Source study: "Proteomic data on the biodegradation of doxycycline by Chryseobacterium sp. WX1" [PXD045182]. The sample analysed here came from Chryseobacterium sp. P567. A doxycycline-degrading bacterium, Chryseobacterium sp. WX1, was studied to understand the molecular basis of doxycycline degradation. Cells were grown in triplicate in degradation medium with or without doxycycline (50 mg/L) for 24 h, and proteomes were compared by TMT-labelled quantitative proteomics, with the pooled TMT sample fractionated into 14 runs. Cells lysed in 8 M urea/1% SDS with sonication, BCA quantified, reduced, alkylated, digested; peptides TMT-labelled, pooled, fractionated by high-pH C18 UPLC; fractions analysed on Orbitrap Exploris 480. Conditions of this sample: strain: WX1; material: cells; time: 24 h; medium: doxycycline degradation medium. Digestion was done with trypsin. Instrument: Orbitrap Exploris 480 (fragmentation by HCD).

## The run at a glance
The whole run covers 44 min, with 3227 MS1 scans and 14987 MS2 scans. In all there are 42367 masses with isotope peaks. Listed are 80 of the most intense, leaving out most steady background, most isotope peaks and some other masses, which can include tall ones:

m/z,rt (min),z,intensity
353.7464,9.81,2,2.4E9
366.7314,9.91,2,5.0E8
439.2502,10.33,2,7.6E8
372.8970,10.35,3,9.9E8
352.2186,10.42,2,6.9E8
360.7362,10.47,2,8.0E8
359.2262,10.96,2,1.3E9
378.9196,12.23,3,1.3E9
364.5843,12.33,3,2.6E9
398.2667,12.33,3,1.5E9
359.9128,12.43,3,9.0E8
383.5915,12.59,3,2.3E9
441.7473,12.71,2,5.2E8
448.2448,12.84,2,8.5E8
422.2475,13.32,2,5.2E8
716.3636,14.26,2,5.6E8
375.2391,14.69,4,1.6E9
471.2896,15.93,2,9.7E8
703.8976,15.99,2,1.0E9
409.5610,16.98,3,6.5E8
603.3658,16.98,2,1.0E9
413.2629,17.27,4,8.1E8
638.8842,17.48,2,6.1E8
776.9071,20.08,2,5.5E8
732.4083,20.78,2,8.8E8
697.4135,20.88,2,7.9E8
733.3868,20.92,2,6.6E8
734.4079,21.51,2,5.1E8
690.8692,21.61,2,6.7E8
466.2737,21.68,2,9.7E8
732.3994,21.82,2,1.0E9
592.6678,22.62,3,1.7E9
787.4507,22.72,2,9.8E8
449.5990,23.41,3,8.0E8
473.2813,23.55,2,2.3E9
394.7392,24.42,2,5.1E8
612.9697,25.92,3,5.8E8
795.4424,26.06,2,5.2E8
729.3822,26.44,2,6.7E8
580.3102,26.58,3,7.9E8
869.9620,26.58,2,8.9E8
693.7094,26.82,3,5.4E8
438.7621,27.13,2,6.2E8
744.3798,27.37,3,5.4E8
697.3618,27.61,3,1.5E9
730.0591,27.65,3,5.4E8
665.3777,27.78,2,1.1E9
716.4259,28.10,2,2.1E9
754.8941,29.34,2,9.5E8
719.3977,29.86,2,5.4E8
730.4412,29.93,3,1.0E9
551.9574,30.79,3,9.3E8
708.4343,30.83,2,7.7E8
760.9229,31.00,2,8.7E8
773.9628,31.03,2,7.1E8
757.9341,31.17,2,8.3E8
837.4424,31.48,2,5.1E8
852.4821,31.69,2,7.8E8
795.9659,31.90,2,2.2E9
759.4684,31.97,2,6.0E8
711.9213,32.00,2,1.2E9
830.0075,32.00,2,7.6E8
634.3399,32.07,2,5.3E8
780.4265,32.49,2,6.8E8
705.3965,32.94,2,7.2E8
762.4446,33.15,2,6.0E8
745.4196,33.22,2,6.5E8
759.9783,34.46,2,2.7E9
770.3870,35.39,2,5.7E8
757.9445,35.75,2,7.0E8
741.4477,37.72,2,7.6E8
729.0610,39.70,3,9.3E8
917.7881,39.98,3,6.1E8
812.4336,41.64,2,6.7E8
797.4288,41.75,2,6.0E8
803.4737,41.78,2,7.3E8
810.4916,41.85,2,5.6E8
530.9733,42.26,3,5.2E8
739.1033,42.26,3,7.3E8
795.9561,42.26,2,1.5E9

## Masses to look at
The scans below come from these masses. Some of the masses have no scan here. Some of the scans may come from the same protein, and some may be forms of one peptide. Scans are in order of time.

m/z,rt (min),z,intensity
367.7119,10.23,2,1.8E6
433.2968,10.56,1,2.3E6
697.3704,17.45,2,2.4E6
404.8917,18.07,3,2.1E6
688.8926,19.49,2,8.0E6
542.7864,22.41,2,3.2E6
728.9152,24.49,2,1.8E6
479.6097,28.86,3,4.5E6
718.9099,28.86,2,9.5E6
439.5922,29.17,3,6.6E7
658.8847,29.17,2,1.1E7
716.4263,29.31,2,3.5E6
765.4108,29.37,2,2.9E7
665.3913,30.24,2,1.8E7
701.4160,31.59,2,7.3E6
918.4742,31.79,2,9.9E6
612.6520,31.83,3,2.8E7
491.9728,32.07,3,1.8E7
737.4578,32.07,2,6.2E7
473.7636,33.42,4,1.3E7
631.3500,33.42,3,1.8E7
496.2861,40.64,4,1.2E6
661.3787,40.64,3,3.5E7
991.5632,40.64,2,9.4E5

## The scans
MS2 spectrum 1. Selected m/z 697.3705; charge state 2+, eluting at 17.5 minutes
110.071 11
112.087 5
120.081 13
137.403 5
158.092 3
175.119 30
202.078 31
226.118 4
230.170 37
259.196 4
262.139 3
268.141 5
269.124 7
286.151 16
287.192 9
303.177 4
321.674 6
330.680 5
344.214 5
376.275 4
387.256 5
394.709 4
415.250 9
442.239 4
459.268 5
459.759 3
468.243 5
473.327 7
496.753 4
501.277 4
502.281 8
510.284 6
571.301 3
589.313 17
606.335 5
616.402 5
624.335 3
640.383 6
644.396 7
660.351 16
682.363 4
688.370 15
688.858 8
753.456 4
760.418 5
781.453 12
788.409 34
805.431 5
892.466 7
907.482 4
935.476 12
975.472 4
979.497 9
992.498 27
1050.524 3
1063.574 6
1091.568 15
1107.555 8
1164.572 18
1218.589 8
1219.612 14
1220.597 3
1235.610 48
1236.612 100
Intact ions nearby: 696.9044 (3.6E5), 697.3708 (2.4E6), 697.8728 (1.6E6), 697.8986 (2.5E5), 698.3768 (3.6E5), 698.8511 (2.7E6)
Peptide: [TMT6plex]-GGASSAQFGVQR
Confidence: very strong, 99%
From: Protein-export membrane protein SecG (secG, A0AAD0YZJ0, Chryseobacterium indologenes)
Assigned peaks:
  112.087 R-NH3 immonium
  120.081 F immonium
  158.092 y1-NH3
  175.119 y1
  230.170 cleaved tag
  259.196 a1
  286.151 y2-NH3
  287.192 b1
  303.177 y2
  344.214 b2
  387.256 a3
  394.709 y7-NH3²⁺
  415.250 b3
  442.239 y4-NH3
  459.268 y4
  502.281 b4
  571.301 b5-H2O
  589.313 b5
  606.335 y5
  660.351 b6
  688.370 parent-H2O²⁺
  688.858 parent-NH3²⁺
  760.418 a7
  788.409 b7
  805.431 y7
  892.466 y8
  907.482 a8
  935.476 b8
  975.472 b9-NH3
  979.497 y9
  992.498 b9
  1050.524 y10
  1063.574 a10
  1091.568 b10
  1107.555 y11

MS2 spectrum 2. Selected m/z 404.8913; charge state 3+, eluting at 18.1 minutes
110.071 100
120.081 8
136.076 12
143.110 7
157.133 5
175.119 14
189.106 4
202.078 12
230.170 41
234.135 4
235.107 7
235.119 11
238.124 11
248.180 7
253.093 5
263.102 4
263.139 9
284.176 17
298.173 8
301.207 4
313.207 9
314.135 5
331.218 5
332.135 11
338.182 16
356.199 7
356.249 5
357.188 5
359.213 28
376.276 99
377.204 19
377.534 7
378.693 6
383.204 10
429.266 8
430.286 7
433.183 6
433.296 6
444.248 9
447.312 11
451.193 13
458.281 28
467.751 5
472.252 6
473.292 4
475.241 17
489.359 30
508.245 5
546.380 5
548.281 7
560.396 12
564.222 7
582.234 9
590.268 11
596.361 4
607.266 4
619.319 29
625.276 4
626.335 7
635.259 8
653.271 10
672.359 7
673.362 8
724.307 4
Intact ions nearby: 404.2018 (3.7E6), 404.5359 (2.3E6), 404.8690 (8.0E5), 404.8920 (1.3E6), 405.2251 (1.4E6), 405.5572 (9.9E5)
Peptide: HPDTMAAIK[TMT6plex]
Confidence: very strong, 99%
From: ATP synthase subunit alpha (atpA, A0A411DI82, Chryseobacterium indologenes)
Assigned peaks:
  110.071 H immonium
  230.170 cleaved tag
  235.119 b2
  314.135 int. PDT
  332.135 b3-H2O
  376.276 y1
  433.183 b4-H2O
  451.193 b4
  489.359 y2
  560.396 y3
  564.222 b5-H2O
  582.234 b5
  625.276 a6
  635.259 b6-H2O
  653.271 b6
  724.307 b7

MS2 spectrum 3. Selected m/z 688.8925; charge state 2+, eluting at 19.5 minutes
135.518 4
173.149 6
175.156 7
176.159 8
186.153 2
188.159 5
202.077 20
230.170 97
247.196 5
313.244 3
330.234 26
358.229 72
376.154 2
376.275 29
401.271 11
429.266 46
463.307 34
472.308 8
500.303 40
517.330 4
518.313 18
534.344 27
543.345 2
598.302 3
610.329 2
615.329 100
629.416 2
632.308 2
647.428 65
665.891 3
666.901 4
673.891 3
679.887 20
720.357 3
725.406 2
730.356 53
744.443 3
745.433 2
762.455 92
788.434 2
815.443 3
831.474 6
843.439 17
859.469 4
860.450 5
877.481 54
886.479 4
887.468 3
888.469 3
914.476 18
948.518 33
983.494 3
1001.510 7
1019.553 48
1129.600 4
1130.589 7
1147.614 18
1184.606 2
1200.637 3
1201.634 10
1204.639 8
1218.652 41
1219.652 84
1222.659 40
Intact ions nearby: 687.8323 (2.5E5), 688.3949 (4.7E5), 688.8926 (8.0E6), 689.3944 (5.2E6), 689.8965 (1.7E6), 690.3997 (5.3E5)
Peptide: [TMT6plex]-QAAN[Deamidated]DLASK[TMT6plex]
Confidence: very strong, 99%
From: ATP synthase subunit alpha (atpA, A0A411DI82, Chryseobacterium indologenes)
Assigned peaks:
  230.170 cleaved tag
  330.234 a1
  358.229 b1
  376.275 y1
  401.271 a2
  429.266 b2
  463.307 y2
  472.308 a3
  500.303 b3
  534.344 y3
  598.302 b4-NH3
  615.329 b4
  629.416 y4-H2O
  647.428 y4
  679.887 parent-H2O²⁺
  730.356 b5
  744.443 y5-H2O
  745.433 y5-NH3
  762.455 y5
  815.443 a6
  843.439 b6
  859.469 y6-H2O
  860.450 y6-NH3
  877.481 y6
  886.479 a7
  914.476 b7
  948.518 y7
  983.494 b8-H2O
  1001.510 b8
  1019.553 y8

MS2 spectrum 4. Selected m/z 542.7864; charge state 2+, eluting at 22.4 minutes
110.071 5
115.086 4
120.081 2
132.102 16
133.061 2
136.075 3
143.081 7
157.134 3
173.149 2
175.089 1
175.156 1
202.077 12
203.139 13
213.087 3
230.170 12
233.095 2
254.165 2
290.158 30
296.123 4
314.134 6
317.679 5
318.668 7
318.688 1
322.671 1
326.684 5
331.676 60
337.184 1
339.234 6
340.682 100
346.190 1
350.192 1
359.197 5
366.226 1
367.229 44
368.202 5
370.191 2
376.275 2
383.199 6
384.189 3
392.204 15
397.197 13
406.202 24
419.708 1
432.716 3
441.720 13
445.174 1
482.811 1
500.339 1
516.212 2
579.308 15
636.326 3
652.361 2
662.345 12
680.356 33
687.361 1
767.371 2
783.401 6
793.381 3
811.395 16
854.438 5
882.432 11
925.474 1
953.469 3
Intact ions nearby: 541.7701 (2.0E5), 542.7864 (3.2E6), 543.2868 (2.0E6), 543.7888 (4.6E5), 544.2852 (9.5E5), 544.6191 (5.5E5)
Peptide: [TMT6plex]-HPDTMAAI
Confidence: very strong, 98%
From: ATP synthase subunit alpha (atpA, A0A411DI82, Chryseobacterium indologenes)
Assigned peaks:
  110.071 H immonium
  115.086 int. AA-CO
  132.102 y1
  143.081 int. AA
  203.139 y2
  213.087 int. PD
  230.170 cleaved tag
  233.095 int. TM
  296.123 int. PDT-H2O
  314.134 int. PDT
  331.676 b4-H2O²⁺
  339.234 a1
  340.682 b4²⁺
  367.229 b1
  397.197 b5-H2O²⁺
  406.202 b5²⁺
  432.716 b6-H2O²⁺
  441.720 b6²⁺
  445.174 int. PDTM
  516.212 int. PDTMA
  579.308 b3
  652.361 a4
  662.345 b4-H2O
  680.356 b4
  783.401 a5
  793.381 b5-H2O
  811.395 b5
  854.438 a6
  882.432 b6
  925.474 a7
  953.469 b7

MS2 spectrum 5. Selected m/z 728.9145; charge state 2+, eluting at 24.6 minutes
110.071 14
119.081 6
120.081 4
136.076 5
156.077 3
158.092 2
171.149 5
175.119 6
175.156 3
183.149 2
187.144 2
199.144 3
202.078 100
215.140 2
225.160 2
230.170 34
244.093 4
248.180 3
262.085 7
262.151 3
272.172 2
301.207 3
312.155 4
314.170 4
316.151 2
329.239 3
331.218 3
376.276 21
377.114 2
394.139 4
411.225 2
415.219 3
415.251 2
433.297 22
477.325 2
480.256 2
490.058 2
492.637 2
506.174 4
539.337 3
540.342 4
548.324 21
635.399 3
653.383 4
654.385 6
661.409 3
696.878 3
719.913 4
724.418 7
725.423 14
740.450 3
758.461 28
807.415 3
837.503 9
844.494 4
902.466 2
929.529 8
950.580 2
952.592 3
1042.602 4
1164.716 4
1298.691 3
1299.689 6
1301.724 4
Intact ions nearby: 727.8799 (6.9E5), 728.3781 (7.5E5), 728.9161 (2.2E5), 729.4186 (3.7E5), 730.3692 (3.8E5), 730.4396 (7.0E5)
Peptide: VVDTLGNPIDGK[TMT6plex]
Confidence: very strong, 99%
From: ATP synthase subunit alpha (atpA, A0A411DI82, Chryseobacterium indologenes)
Assigned peaks:
  171.149 a2
  199.144 b2
  230.170 cleaved tag
  314.170 b3
  316.151 int. VDT
  376.276 y1
  415.219 b4
  433.297 y2
  548.324 y3
  661.409 y4
  719.913 parent-H2O²⁺
  740.450 y5-H2O
  758.461 y5
  929.529 y7
  1042.602 y8

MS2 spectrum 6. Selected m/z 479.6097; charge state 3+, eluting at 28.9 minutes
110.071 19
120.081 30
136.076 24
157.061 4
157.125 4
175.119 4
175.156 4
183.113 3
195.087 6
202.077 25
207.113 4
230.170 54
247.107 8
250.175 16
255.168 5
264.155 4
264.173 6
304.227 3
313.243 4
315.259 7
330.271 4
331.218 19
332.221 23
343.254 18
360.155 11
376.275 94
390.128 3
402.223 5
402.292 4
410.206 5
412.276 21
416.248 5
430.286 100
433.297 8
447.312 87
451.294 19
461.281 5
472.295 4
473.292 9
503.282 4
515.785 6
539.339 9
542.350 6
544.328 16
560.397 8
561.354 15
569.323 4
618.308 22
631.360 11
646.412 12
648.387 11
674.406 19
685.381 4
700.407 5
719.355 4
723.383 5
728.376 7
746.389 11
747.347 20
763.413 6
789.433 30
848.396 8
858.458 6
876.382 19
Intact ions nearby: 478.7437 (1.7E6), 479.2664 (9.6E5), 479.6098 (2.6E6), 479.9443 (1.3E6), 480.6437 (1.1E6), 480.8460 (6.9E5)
Peptide: [TMT6plex]-ISPFDSNAK[TMT6plex]
Confidence: very strong, 99%
From: Peptide chain release factor 2 (prfB, A0A411DLD5, Chryseobacterium indologenes)
Assigned peaks:
  120.081 F immonium
  230.170 cleaved tag
  315.259 a1
  343.254 b1
  360.155 int. PFD
  376.275 y1
  402.292 a2
  412.276 b2-H2O
  430.286 b2
  447.312 y2
  544.328 y3-NH3
  561.354 y3
  631.360 y4-NH3
  646.412 a4
  648.387 y4
  674.406 b4
  746.389 y5-NH3
  763.413 y5
  789.433 b5
  858.458 b6-H2O

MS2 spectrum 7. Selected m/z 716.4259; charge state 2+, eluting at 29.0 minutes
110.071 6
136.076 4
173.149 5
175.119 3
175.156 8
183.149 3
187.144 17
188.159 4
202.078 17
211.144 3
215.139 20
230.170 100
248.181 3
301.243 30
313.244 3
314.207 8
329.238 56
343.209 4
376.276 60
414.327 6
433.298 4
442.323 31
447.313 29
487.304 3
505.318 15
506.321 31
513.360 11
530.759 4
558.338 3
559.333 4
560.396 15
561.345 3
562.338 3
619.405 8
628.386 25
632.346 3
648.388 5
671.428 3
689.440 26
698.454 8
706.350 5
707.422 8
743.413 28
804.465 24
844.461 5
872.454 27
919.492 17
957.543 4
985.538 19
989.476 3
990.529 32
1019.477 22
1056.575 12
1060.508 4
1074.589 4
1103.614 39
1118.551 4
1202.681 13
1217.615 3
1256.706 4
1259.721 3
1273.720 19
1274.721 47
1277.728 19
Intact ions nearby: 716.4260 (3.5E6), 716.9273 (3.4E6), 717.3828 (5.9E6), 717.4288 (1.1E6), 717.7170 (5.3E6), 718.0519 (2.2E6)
Peptide: [TMT6plex]-VIADDEIAK[TMT6plex]
Confidence: very strong, 99%
From: ATP synthase subunit alpha (atpA, A0A411DI82, Chryseobacterium indologenes)
Assigned peaks:
  230.170 cleaved tag
  301.243 a1
  329.238 b1
  376.276 y1
  414.327 a2
  442.323 b2
  447.313 y2
  513.360 b3
  560.396 y3
  628.386 b4
  671.428 y4-H2O
  689.440 y4
  707.422 parent-H2O²⁺
  743.413 b5
  804.465 y5
  844.461 a6
  872.454 b6
  919.492 y6
  957.543 a7
  985.538 b7
  990.529 y7
  1056.575 b8
  1103.614 y8

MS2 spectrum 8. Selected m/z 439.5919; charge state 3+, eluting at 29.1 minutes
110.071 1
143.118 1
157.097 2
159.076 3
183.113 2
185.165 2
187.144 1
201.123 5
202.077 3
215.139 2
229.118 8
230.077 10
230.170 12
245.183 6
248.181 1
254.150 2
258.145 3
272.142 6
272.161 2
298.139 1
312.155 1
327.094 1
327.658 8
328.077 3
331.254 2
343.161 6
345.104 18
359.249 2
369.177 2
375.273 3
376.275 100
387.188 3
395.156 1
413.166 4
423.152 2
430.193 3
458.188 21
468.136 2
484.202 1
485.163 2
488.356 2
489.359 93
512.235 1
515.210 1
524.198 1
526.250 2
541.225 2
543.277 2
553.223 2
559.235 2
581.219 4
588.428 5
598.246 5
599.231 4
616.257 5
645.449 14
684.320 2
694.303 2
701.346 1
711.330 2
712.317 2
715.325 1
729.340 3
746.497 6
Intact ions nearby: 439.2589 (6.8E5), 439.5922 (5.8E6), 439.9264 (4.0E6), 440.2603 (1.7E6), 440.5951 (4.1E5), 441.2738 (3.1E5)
Peptide: IDNDITGVLK[TMT6plex]
Confidence: very strong, 99%
From: ATP synthase subunit alpha (atpA, A0A411DI82, Chryseobacterium indologenes)
Assigned peaks:
  157.097 int. GV
  159.076 int. TG
  187.144 int. IT-CO
  201.123 a2
  215.139 int. IT
  229.118 b2
  230.077 int. DN
  230.170 cleaved tag
  245.183 y2²⁺
  254.150 int. ITG-H2O
  258.145 int. TGV
  272.161 int. ITG
  343.161 b3
  345.104 int. DND
  359.249 y1-NH3
  376.275 y1
  387.188 int. DITG
  430.193 a4
  458.188 b4
  489.359 y2
  588.428 y3
  645.449 y4
  701.346 a7
  711.330 b7-H2O
  712.317 b7-NH3
  729.340 b7
  746.497 y5

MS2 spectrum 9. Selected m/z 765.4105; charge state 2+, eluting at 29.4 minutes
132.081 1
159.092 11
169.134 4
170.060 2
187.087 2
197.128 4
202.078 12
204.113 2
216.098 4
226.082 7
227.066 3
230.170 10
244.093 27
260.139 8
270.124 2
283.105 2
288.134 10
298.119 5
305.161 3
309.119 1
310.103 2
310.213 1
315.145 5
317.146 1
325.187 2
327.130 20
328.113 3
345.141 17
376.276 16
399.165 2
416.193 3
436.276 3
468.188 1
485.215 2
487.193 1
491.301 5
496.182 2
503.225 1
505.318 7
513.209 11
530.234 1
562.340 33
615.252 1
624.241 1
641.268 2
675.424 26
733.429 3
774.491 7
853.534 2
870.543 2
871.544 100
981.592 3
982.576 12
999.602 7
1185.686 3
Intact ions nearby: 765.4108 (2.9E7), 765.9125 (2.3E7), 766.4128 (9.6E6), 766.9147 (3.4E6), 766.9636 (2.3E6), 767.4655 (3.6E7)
Peptide: NETWQPVLGEK[TMT6plex]
Confidence: very strong, 99%
From: Glycoside hydrolase family 97 protein (EU348_09380, A0A411DLZ4, Chryseobacterium indologenes)
Assigned peaks:
  159.092 W immonium
  169.134 int. PV-CO
  197.128 int. PV
  216.098 a2
  226.082 b2-H2O
  227.066 b2-NH3
  230.170 cleaved tag
  244.093 b2
  260.139 int. TW-CO
  270.124 int. TW-H2O
  288.134 int. TW
  310.213 int. PVL
  315.145 int. WQ
  317.146 a3
  325.187 int. QPV
  327.130 b3-H2O
  328.113 b3-NH3
  345.141 b3
  376.276 y1
  416.193 int. TWQ
  436.276 y6²⁺
  491.301 y7-H2O²⁺
  505.318 y2
  513.209 b4-H2O
  562.340 y3
  641.268 b5-H2O
  675.424 y4
  774.491 y5
  853.534 y6-H2O
  871.544 y6
  981.592 y7-H2O
  982.576 y7-NH3
  999.602 y7
  1185.686 y8

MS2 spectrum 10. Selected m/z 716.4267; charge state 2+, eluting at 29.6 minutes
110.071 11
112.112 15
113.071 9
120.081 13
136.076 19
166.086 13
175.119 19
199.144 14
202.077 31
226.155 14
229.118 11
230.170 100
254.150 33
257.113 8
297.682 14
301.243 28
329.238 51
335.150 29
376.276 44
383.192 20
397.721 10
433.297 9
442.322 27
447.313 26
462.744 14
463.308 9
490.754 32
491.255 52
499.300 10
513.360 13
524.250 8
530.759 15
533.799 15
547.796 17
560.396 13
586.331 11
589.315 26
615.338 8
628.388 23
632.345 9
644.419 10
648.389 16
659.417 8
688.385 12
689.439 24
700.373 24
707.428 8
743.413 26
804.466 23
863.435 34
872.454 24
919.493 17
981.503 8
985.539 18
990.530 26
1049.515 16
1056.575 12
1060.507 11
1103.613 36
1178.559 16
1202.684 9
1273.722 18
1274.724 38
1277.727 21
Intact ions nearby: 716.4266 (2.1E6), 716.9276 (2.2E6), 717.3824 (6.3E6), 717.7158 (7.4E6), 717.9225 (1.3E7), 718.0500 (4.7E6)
The same precursor as scan 7. Recurring here: scan 7's y1, y2, y3, y4, y5, y6, y7 and y8.
Peptide: [TMT6plex]-VIADDEIAK[TMT6plex]
Confidence: very strong, 99%
From: ATP synthase subunit alpha (atpA, A0A411DI82, Chryseobacterium indologenes)
Assigned peaks:
  230.170 cleaved tag
  301.243 a1
  329.238 b1
  376.276 y1
  442.322 b2
  447.313 y2
  513.360 b3
  560.396 y3
  628.388 b4
  689.439 y4
  743.413 b5
  804.466 y5
  872.454 b6
  919.493 y6
  985.539 b7
  990.530 y7
  1056.575 b8
  1103.613 y8

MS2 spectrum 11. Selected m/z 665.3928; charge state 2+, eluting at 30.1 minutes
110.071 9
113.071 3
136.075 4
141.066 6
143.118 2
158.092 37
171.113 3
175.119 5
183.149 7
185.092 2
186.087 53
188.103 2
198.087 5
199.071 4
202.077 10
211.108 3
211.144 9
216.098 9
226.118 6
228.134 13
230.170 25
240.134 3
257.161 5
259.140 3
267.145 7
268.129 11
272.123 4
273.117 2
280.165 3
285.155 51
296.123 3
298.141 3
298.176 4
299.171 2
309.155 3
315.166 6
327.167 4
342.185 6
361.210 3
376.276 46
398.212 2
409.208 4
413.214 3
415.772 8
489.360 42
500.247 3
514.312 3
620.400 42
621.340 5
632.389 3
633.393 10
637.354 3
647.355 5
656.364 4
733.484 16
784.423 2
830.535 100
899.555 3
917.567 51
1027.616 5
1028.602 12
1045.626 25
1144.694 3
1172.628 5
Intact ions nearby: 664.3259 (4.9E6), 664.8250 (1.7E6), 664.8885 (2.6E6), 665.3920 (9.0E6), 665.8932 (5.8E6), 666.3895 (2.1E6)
Peptide: NAVQSPLMLK[TMT6plex]
Confidence: very strong, 99%
From: Glycoside hydrolase family 97 protein (EU348_09380, A0A411DLZ4, Chryseobacterium indologenes)
Assigned peaks:
  143.118 int. AV-CO
  158.092 a2
  171.113 int. AV
  183.149 int. PL-CO
  185.092 int. SP
  186.087 b2
  188.103 int. QS-CO
  198.087 int. QS-H2O
  211.144 int. PL
  216.098 int. QS
  228.134 int. VQ
  230.170 cleaved tag
  257.161 a3
  267.145 b3-H2O
  268.129 b3-NH3
  280.165 int. SPL-H2O
  285.155 b3
  298.176 int. SPL
  299.171 int. AVQ
  315.166 int. VQS
  342.185 int. PLM
  376.276 y1
  413.214 b4
  415.772 y5²⁺
  489.360 y2
  500.247 b5
  514.312 y7-H2O²⁺
  620.400 y3
  733.484 y4
  830.535 y5
  899.555 y6-H2O
  917.567 y6
  1027.616 y7-H2O
  1028.602 y7-NH3
  1045.626 y7
  1144.694 y8

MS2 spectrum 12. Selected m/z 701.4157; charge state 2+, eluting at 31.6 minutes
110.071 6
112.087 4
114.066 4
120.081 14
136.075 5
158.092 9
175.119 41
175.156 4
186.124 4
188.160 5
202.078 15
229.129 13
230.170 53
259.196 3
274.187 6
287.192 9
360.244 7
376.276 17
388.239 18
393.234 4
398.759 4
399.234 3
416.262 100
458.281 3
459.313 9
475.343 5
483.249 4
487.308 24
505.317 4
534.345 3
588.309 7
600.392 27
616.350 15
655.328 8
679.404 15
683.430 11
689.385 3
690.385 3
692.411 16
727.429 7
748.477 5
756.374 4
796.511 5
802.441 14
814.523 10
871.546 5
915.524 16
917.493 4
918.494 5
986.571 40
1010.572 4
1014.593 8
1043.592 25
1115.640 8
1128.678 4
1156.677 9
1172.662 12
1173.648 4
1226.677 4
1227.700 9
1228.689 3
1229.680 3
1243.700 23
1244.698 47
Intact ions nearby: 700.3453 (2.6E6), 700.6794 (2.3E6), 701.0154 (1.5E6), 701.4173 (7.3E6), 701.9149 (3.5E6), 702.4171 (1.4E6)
Peptide: [TMT6plex]-GTVLTIGDGIAR
Confidence: very strong, 99%
From: ATP synthase subunit alpha (atpA, A0A411DI82, Chryseobacterium indologenes)
Assigned peaks:
  112.087 R-NH3 immonium
  158.092 y1-NH3
  175.119 y1
  229.129 y2-NH3
  230.170 cleaved tag
  259.196 a1
  287.192 b1
  360.244 a2
  388.239 b2
  399.234 y4-NH3
  416.262 y4
  459.313 a3
  487.308 b3
  588.309 y6
  600.392 b4
  683.430 b5-H2O
  692.411 parent-H2O²⁺
  796.511 b6-H2O
  802.441 y8
  814.523 b6
  871.546 b7
  915.524 y9
  986.571 b8
  1014.593 y10
  1043.592 b9
  1115.640 y11
  1128.678 a10
  1156.677 b10

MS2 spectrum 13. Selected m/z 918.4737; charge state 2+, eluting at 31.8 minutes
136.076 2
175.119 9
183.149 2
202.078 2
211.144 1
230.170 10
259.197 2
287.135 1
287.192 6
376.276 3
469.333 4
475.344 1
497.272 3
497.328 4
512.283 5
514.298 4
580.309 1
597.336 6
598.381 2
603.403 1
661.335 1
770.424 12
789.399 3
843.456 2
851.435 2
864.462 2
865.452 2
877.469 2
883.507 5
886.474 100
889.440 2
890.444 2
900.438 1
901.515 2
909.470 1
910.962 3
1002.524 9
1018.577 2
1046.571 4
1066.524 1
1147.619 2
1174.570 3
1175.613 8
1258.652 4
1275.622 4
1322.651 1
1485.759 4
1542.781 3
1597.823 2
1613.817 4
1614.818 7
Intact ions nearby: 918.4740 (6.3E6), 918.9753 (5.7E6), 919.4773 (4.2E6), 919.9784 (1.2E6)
Peptide: [TMT6plex]-GPITGDLYEM[Oxidation]PLER
Confidence: very strong, 99%
From: ATP synthase subunit alpha (atpA, A0A411DI82, Chryseobacterium indologenes)
Assigned peaks:
  136.076 Y immonium
  175.119 y1
  230.170 cleaved tag
  259.197 a1
  287.135 y2-NH3
  287.192 b1
  469.333 a3
  497.272 y4-NH3
  497.328 b3
  514.298 y4
  597.336 y5-CH4SO
  598.381 b4
  661.335 y5
  770.424 b6
  883.507 b7
  886.474 parent-CH4SO²⁺
  889.440 y7-CH4SO
  909.470 parent-H2O²⁺
  1002.524 y8-CH4SO
  1018.577 a8
  1046.571 b8
  1066.524 y8
  1147.619 a9
  1174.570 y10-CH4SO
  1175.613 b9
  1258.652 b10-CH4SO
  1275.622 y11-CH4SO
  1322.651 b10
  1485.759 y13-CH4SO
  1597.823 b13-CH4SO

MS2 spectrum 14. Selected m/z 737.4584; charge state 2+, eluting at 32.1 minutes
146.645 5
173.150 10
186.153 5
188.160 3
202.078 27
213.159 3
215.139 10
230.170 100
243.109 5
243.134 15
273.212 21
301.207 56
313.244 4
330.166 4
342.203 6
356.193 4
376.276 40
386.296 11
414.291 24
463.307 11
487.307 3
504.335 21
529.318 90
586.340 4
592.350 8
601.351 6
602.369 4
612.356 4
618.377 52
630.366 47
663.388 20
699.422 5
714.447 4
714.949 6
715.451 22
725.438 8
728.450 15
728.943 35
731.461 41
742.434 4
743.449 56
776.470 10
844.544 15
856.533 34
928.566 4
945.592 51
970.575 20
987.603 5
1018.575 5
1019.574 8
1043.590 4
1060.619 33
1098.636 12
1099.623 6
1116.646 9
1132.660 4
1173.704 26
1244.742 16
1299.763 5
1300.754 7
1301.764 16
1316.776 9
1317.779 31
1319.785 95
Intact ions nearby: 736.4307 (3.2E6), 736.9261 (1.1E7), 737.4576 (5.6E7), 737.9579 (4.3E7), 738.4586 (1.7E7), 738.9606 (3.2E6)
Peptide: [TMT6plex]-AIDTIINQK[TMT6plex]
Confidence: very strong, 99%
From: ATP synthase subunit alpha (atpA, A0A411DI82, Chryseobacterium indologenes)
Assigned peaks:
  215.139 int. TI
  230.170 cleaved tag
  243.109 int. NQ
  273.212 a1
  301.207 b1
  330.166 int. IDT
  356.193 int. INQ
  376.276 y1
  386.296 a2
  414.291 b2
  487.307 y2-NH3
  504.335 y2
  529.318 b3
  601.351 y3-NH3
  602.369 a4
  612.356 b4-H2O
  618.377 y3
  630.366 b4
  715.451 a5
  725.438 b5-H2O
  728.450 parent-H2O²⁺
  728.943 parent-NH3²⁺
  731.461 y4
  743.449 b5
  844.544 y5
  856.533 b6
  928.566 y6-NH3
  945.592 y6
  970.575 b7
  1043.590 y7-NH3
  1060.619 y7
  1098.636 b8
  1173.704 y8

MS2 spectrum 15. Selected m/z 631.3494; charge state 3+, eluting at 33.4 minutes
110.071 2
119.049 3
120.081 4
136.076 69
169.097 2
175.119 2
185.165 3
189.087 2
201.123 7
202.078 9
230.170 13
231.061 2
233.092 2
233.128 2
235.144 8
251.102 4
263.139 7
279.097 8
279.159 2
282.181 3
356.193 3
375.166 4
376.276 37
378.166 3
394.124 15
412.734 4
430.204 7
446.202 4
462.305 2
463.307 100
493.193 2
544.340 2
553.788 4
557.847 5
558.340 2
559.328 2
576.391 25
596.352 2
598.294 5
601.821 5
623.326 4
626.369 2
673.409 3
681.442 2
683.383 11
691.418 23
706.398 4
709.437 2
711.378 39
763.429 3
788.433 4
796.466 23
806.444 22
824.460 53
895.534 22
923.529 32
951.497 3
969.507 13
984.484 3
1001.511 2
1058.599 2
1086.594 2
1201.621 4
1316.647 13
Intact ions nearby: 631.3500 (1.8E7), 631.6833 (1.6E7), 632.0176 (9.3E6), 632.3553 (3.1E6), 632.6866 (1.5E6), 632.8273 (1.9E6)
Peptide: DTGRPALIVYDDLSK[TMT6plex]
Confidence: very strong, 99%
From: ATP synthase subunit alpha (atpA, A0A411DI82, Chryseobacterium indologenes)
Assigned peaks:
  136.076 Y immonium
  169.097 int. PA
  189.087 a2
  201.123 int. LS
  230.170 cleaved tag
  231.061 int. DD
  235.144 int. VY-CO
  251.102 int. YD-CO
  263.139 int. VY
  279.097 int. YD
  282.181 int. PAL
  356.193 b7²⁺
  376.276 y1
  378.166 int. VYD
  394.124 int. YDD
  412.734 b8²⁺
  430.204 b4
  463.307 y2
  493.193 int. VYDD
  576.391 y3
  598.294 b6
  673.409 y4-H2O
  683.383 a7
  691.418 y4
  711.378 b7
  788.433 y5-H2O
  796.466 a8
  806.444 y5
  824.460 b8
  895.534 a9
  923.529 b9
  951.497 y6-H2O
  969.507 y6
  1058.599 a10
  1086.594 b10
  1201.621 b11
  1316.647 b12

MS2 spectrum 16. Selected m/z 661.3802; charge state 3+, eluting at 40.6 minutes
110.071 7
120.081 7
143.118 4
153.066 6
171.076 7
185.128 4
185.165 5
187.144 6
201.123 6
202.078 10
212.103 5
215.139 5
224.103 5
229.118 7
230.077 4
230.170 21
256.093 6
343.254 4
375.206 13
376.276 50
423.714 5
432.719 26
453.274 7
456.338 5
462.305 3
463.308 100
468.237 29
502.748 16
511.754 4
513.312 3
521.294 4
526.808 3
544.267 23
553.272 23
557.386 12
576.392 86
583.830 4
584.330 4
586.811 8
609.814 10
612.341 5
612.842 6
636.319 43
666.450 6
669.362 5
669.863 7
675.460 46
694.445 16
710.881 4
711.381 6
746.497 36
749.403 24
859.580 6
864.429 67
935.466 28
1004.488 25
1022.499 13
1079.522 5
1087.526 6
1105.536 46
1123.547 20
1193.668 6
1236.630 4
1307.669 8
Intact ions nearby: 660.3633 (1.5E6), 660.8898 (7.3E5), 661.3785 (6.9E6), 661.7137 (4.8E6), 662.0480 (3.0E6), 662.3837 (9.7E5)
Peptide: [TMT6plex]-FGSDLDASTLAVISK[TMT6plex]
Confidence: very strong, 99%
From: ATP synthase subunit alpha (atpA, A0A411DI82, Chryseobacterium indologenes)
Assigned peaks:
  120.081 F immonium
  185.128 int. LA
  187.144 int. TL-CO
  201.123 int. IS
  215.139 int. TL
  229.118 int. DL
  230.170 cleaved tag
  376.276 y1
  463.308 y2
  521.294 b3
  576.392 y3
  636.319 b4
  675.460 y4
  746.497 y5
  749.403 b5
  859.580 y6
  864.429 b6
  935.466 b7
  1004.488 b8-H2O
  1022.499 b8
  1105.536 b9-H2O
  1123.547 b9
  1236.630 b10
  1307.669 b11

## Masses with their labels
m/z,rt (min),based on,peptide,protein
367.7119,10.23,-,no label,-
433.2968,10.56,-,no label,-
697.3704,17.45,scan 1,[TMT6plex]-GGASSAQFGVQR,secG
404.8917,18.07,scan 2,HPDTMAAIK[TMT6plex],atpA
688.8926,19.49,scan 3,[TMT6plex]-QAAN[Deamidated]DLASK[TMT6plex],atpA
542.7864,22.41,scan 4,[TMT6plex]-HPDTMAAI,atpA
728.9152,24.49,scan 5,VVDTLGNPIDGK[TMT6plex],atpA
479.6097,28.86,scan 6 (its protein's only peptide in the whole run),[TMT6plex]-ISPFDSNAK[TMT6plex],prfB (rests on one peptide)
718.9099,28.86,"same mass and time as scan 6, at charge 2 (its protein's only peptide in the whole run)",[TMT6plex]-ISPFDSNAK[TMT6plex],prfB (rests on one peptide)
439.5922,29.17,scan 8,IDNDITGVLK[TMT6plex],atpA
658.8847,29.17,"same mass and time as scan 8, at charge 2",IDNDITGVLK[TMT6plex],atpA
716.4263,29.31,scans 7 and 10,[TMT6plex]-VIADDEIAK[TMT6plex],atpA
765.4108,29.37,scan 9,NETWQPVLGEK[TMT6plex],Glycoside hydrolase family 97 protein (A0A411DLZ4)
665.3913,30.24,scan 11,NAVQSPLMLK[TMT6plex],Glycoside hydrolase family 97 protein (A0A411DLZ4)
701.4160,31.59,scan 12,[TMT6plex]-GTVLTIGDGIAR,atpA
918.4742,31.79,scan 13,[TMT6plex]-GPITGDLYEM[Oxidation]PLER,atpA
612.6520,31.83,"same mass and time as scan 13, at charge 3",[TMT6plex]-GPITGDLYEM[Oxidation]PLER,atpA
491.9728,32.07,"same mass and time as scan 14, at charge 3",[TMT6plex]-AIDTIINQK[TMT6plex],atpA
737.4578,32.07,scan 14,[TMT6plex]-AIDTIINQK[TMT6plex],atpA
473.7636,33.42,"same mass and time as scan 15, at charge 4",DTGRPALIVYDDLSK[TMT6plex],atpA
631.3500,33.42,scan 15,DTGRPALIVYDDLSK[TMT6plex],atpA
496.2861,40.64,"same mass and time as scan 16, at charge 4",[TMT6plex]-FGSDLDASTLAVISK[TMT6plex],atpA
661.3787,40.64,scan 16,[TMT6plex]-FGSDLDASTLAVISK[TMT6plex],atpA
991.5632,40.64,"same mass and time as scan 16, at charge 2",[TMT6plex]-FGSDLDASTLAVISK[TMT6plex],atpA

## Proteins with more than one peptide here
- Scans 2, 3, 4, 5, 7, 8, 10, 12, 13, 14, 15 and 16: 11 peptides of ATP synthase subunit alpha (atpA, A0A411DI82, Chryseobacterium indologenes). These scans cover residues 30-41, 108-133, 181-189, 258-272, 311-319, 423-437, 493-501 and 505-523 of its 525 residues.
- Scans 9 and 11: 2 peptides of Glycoside hydrolase family 97 protein (EU348_09380, A0A411DLZ4, Chryseobacterium indologenes). These scans cover residues 99-109 and 216-225 of its 718 residues.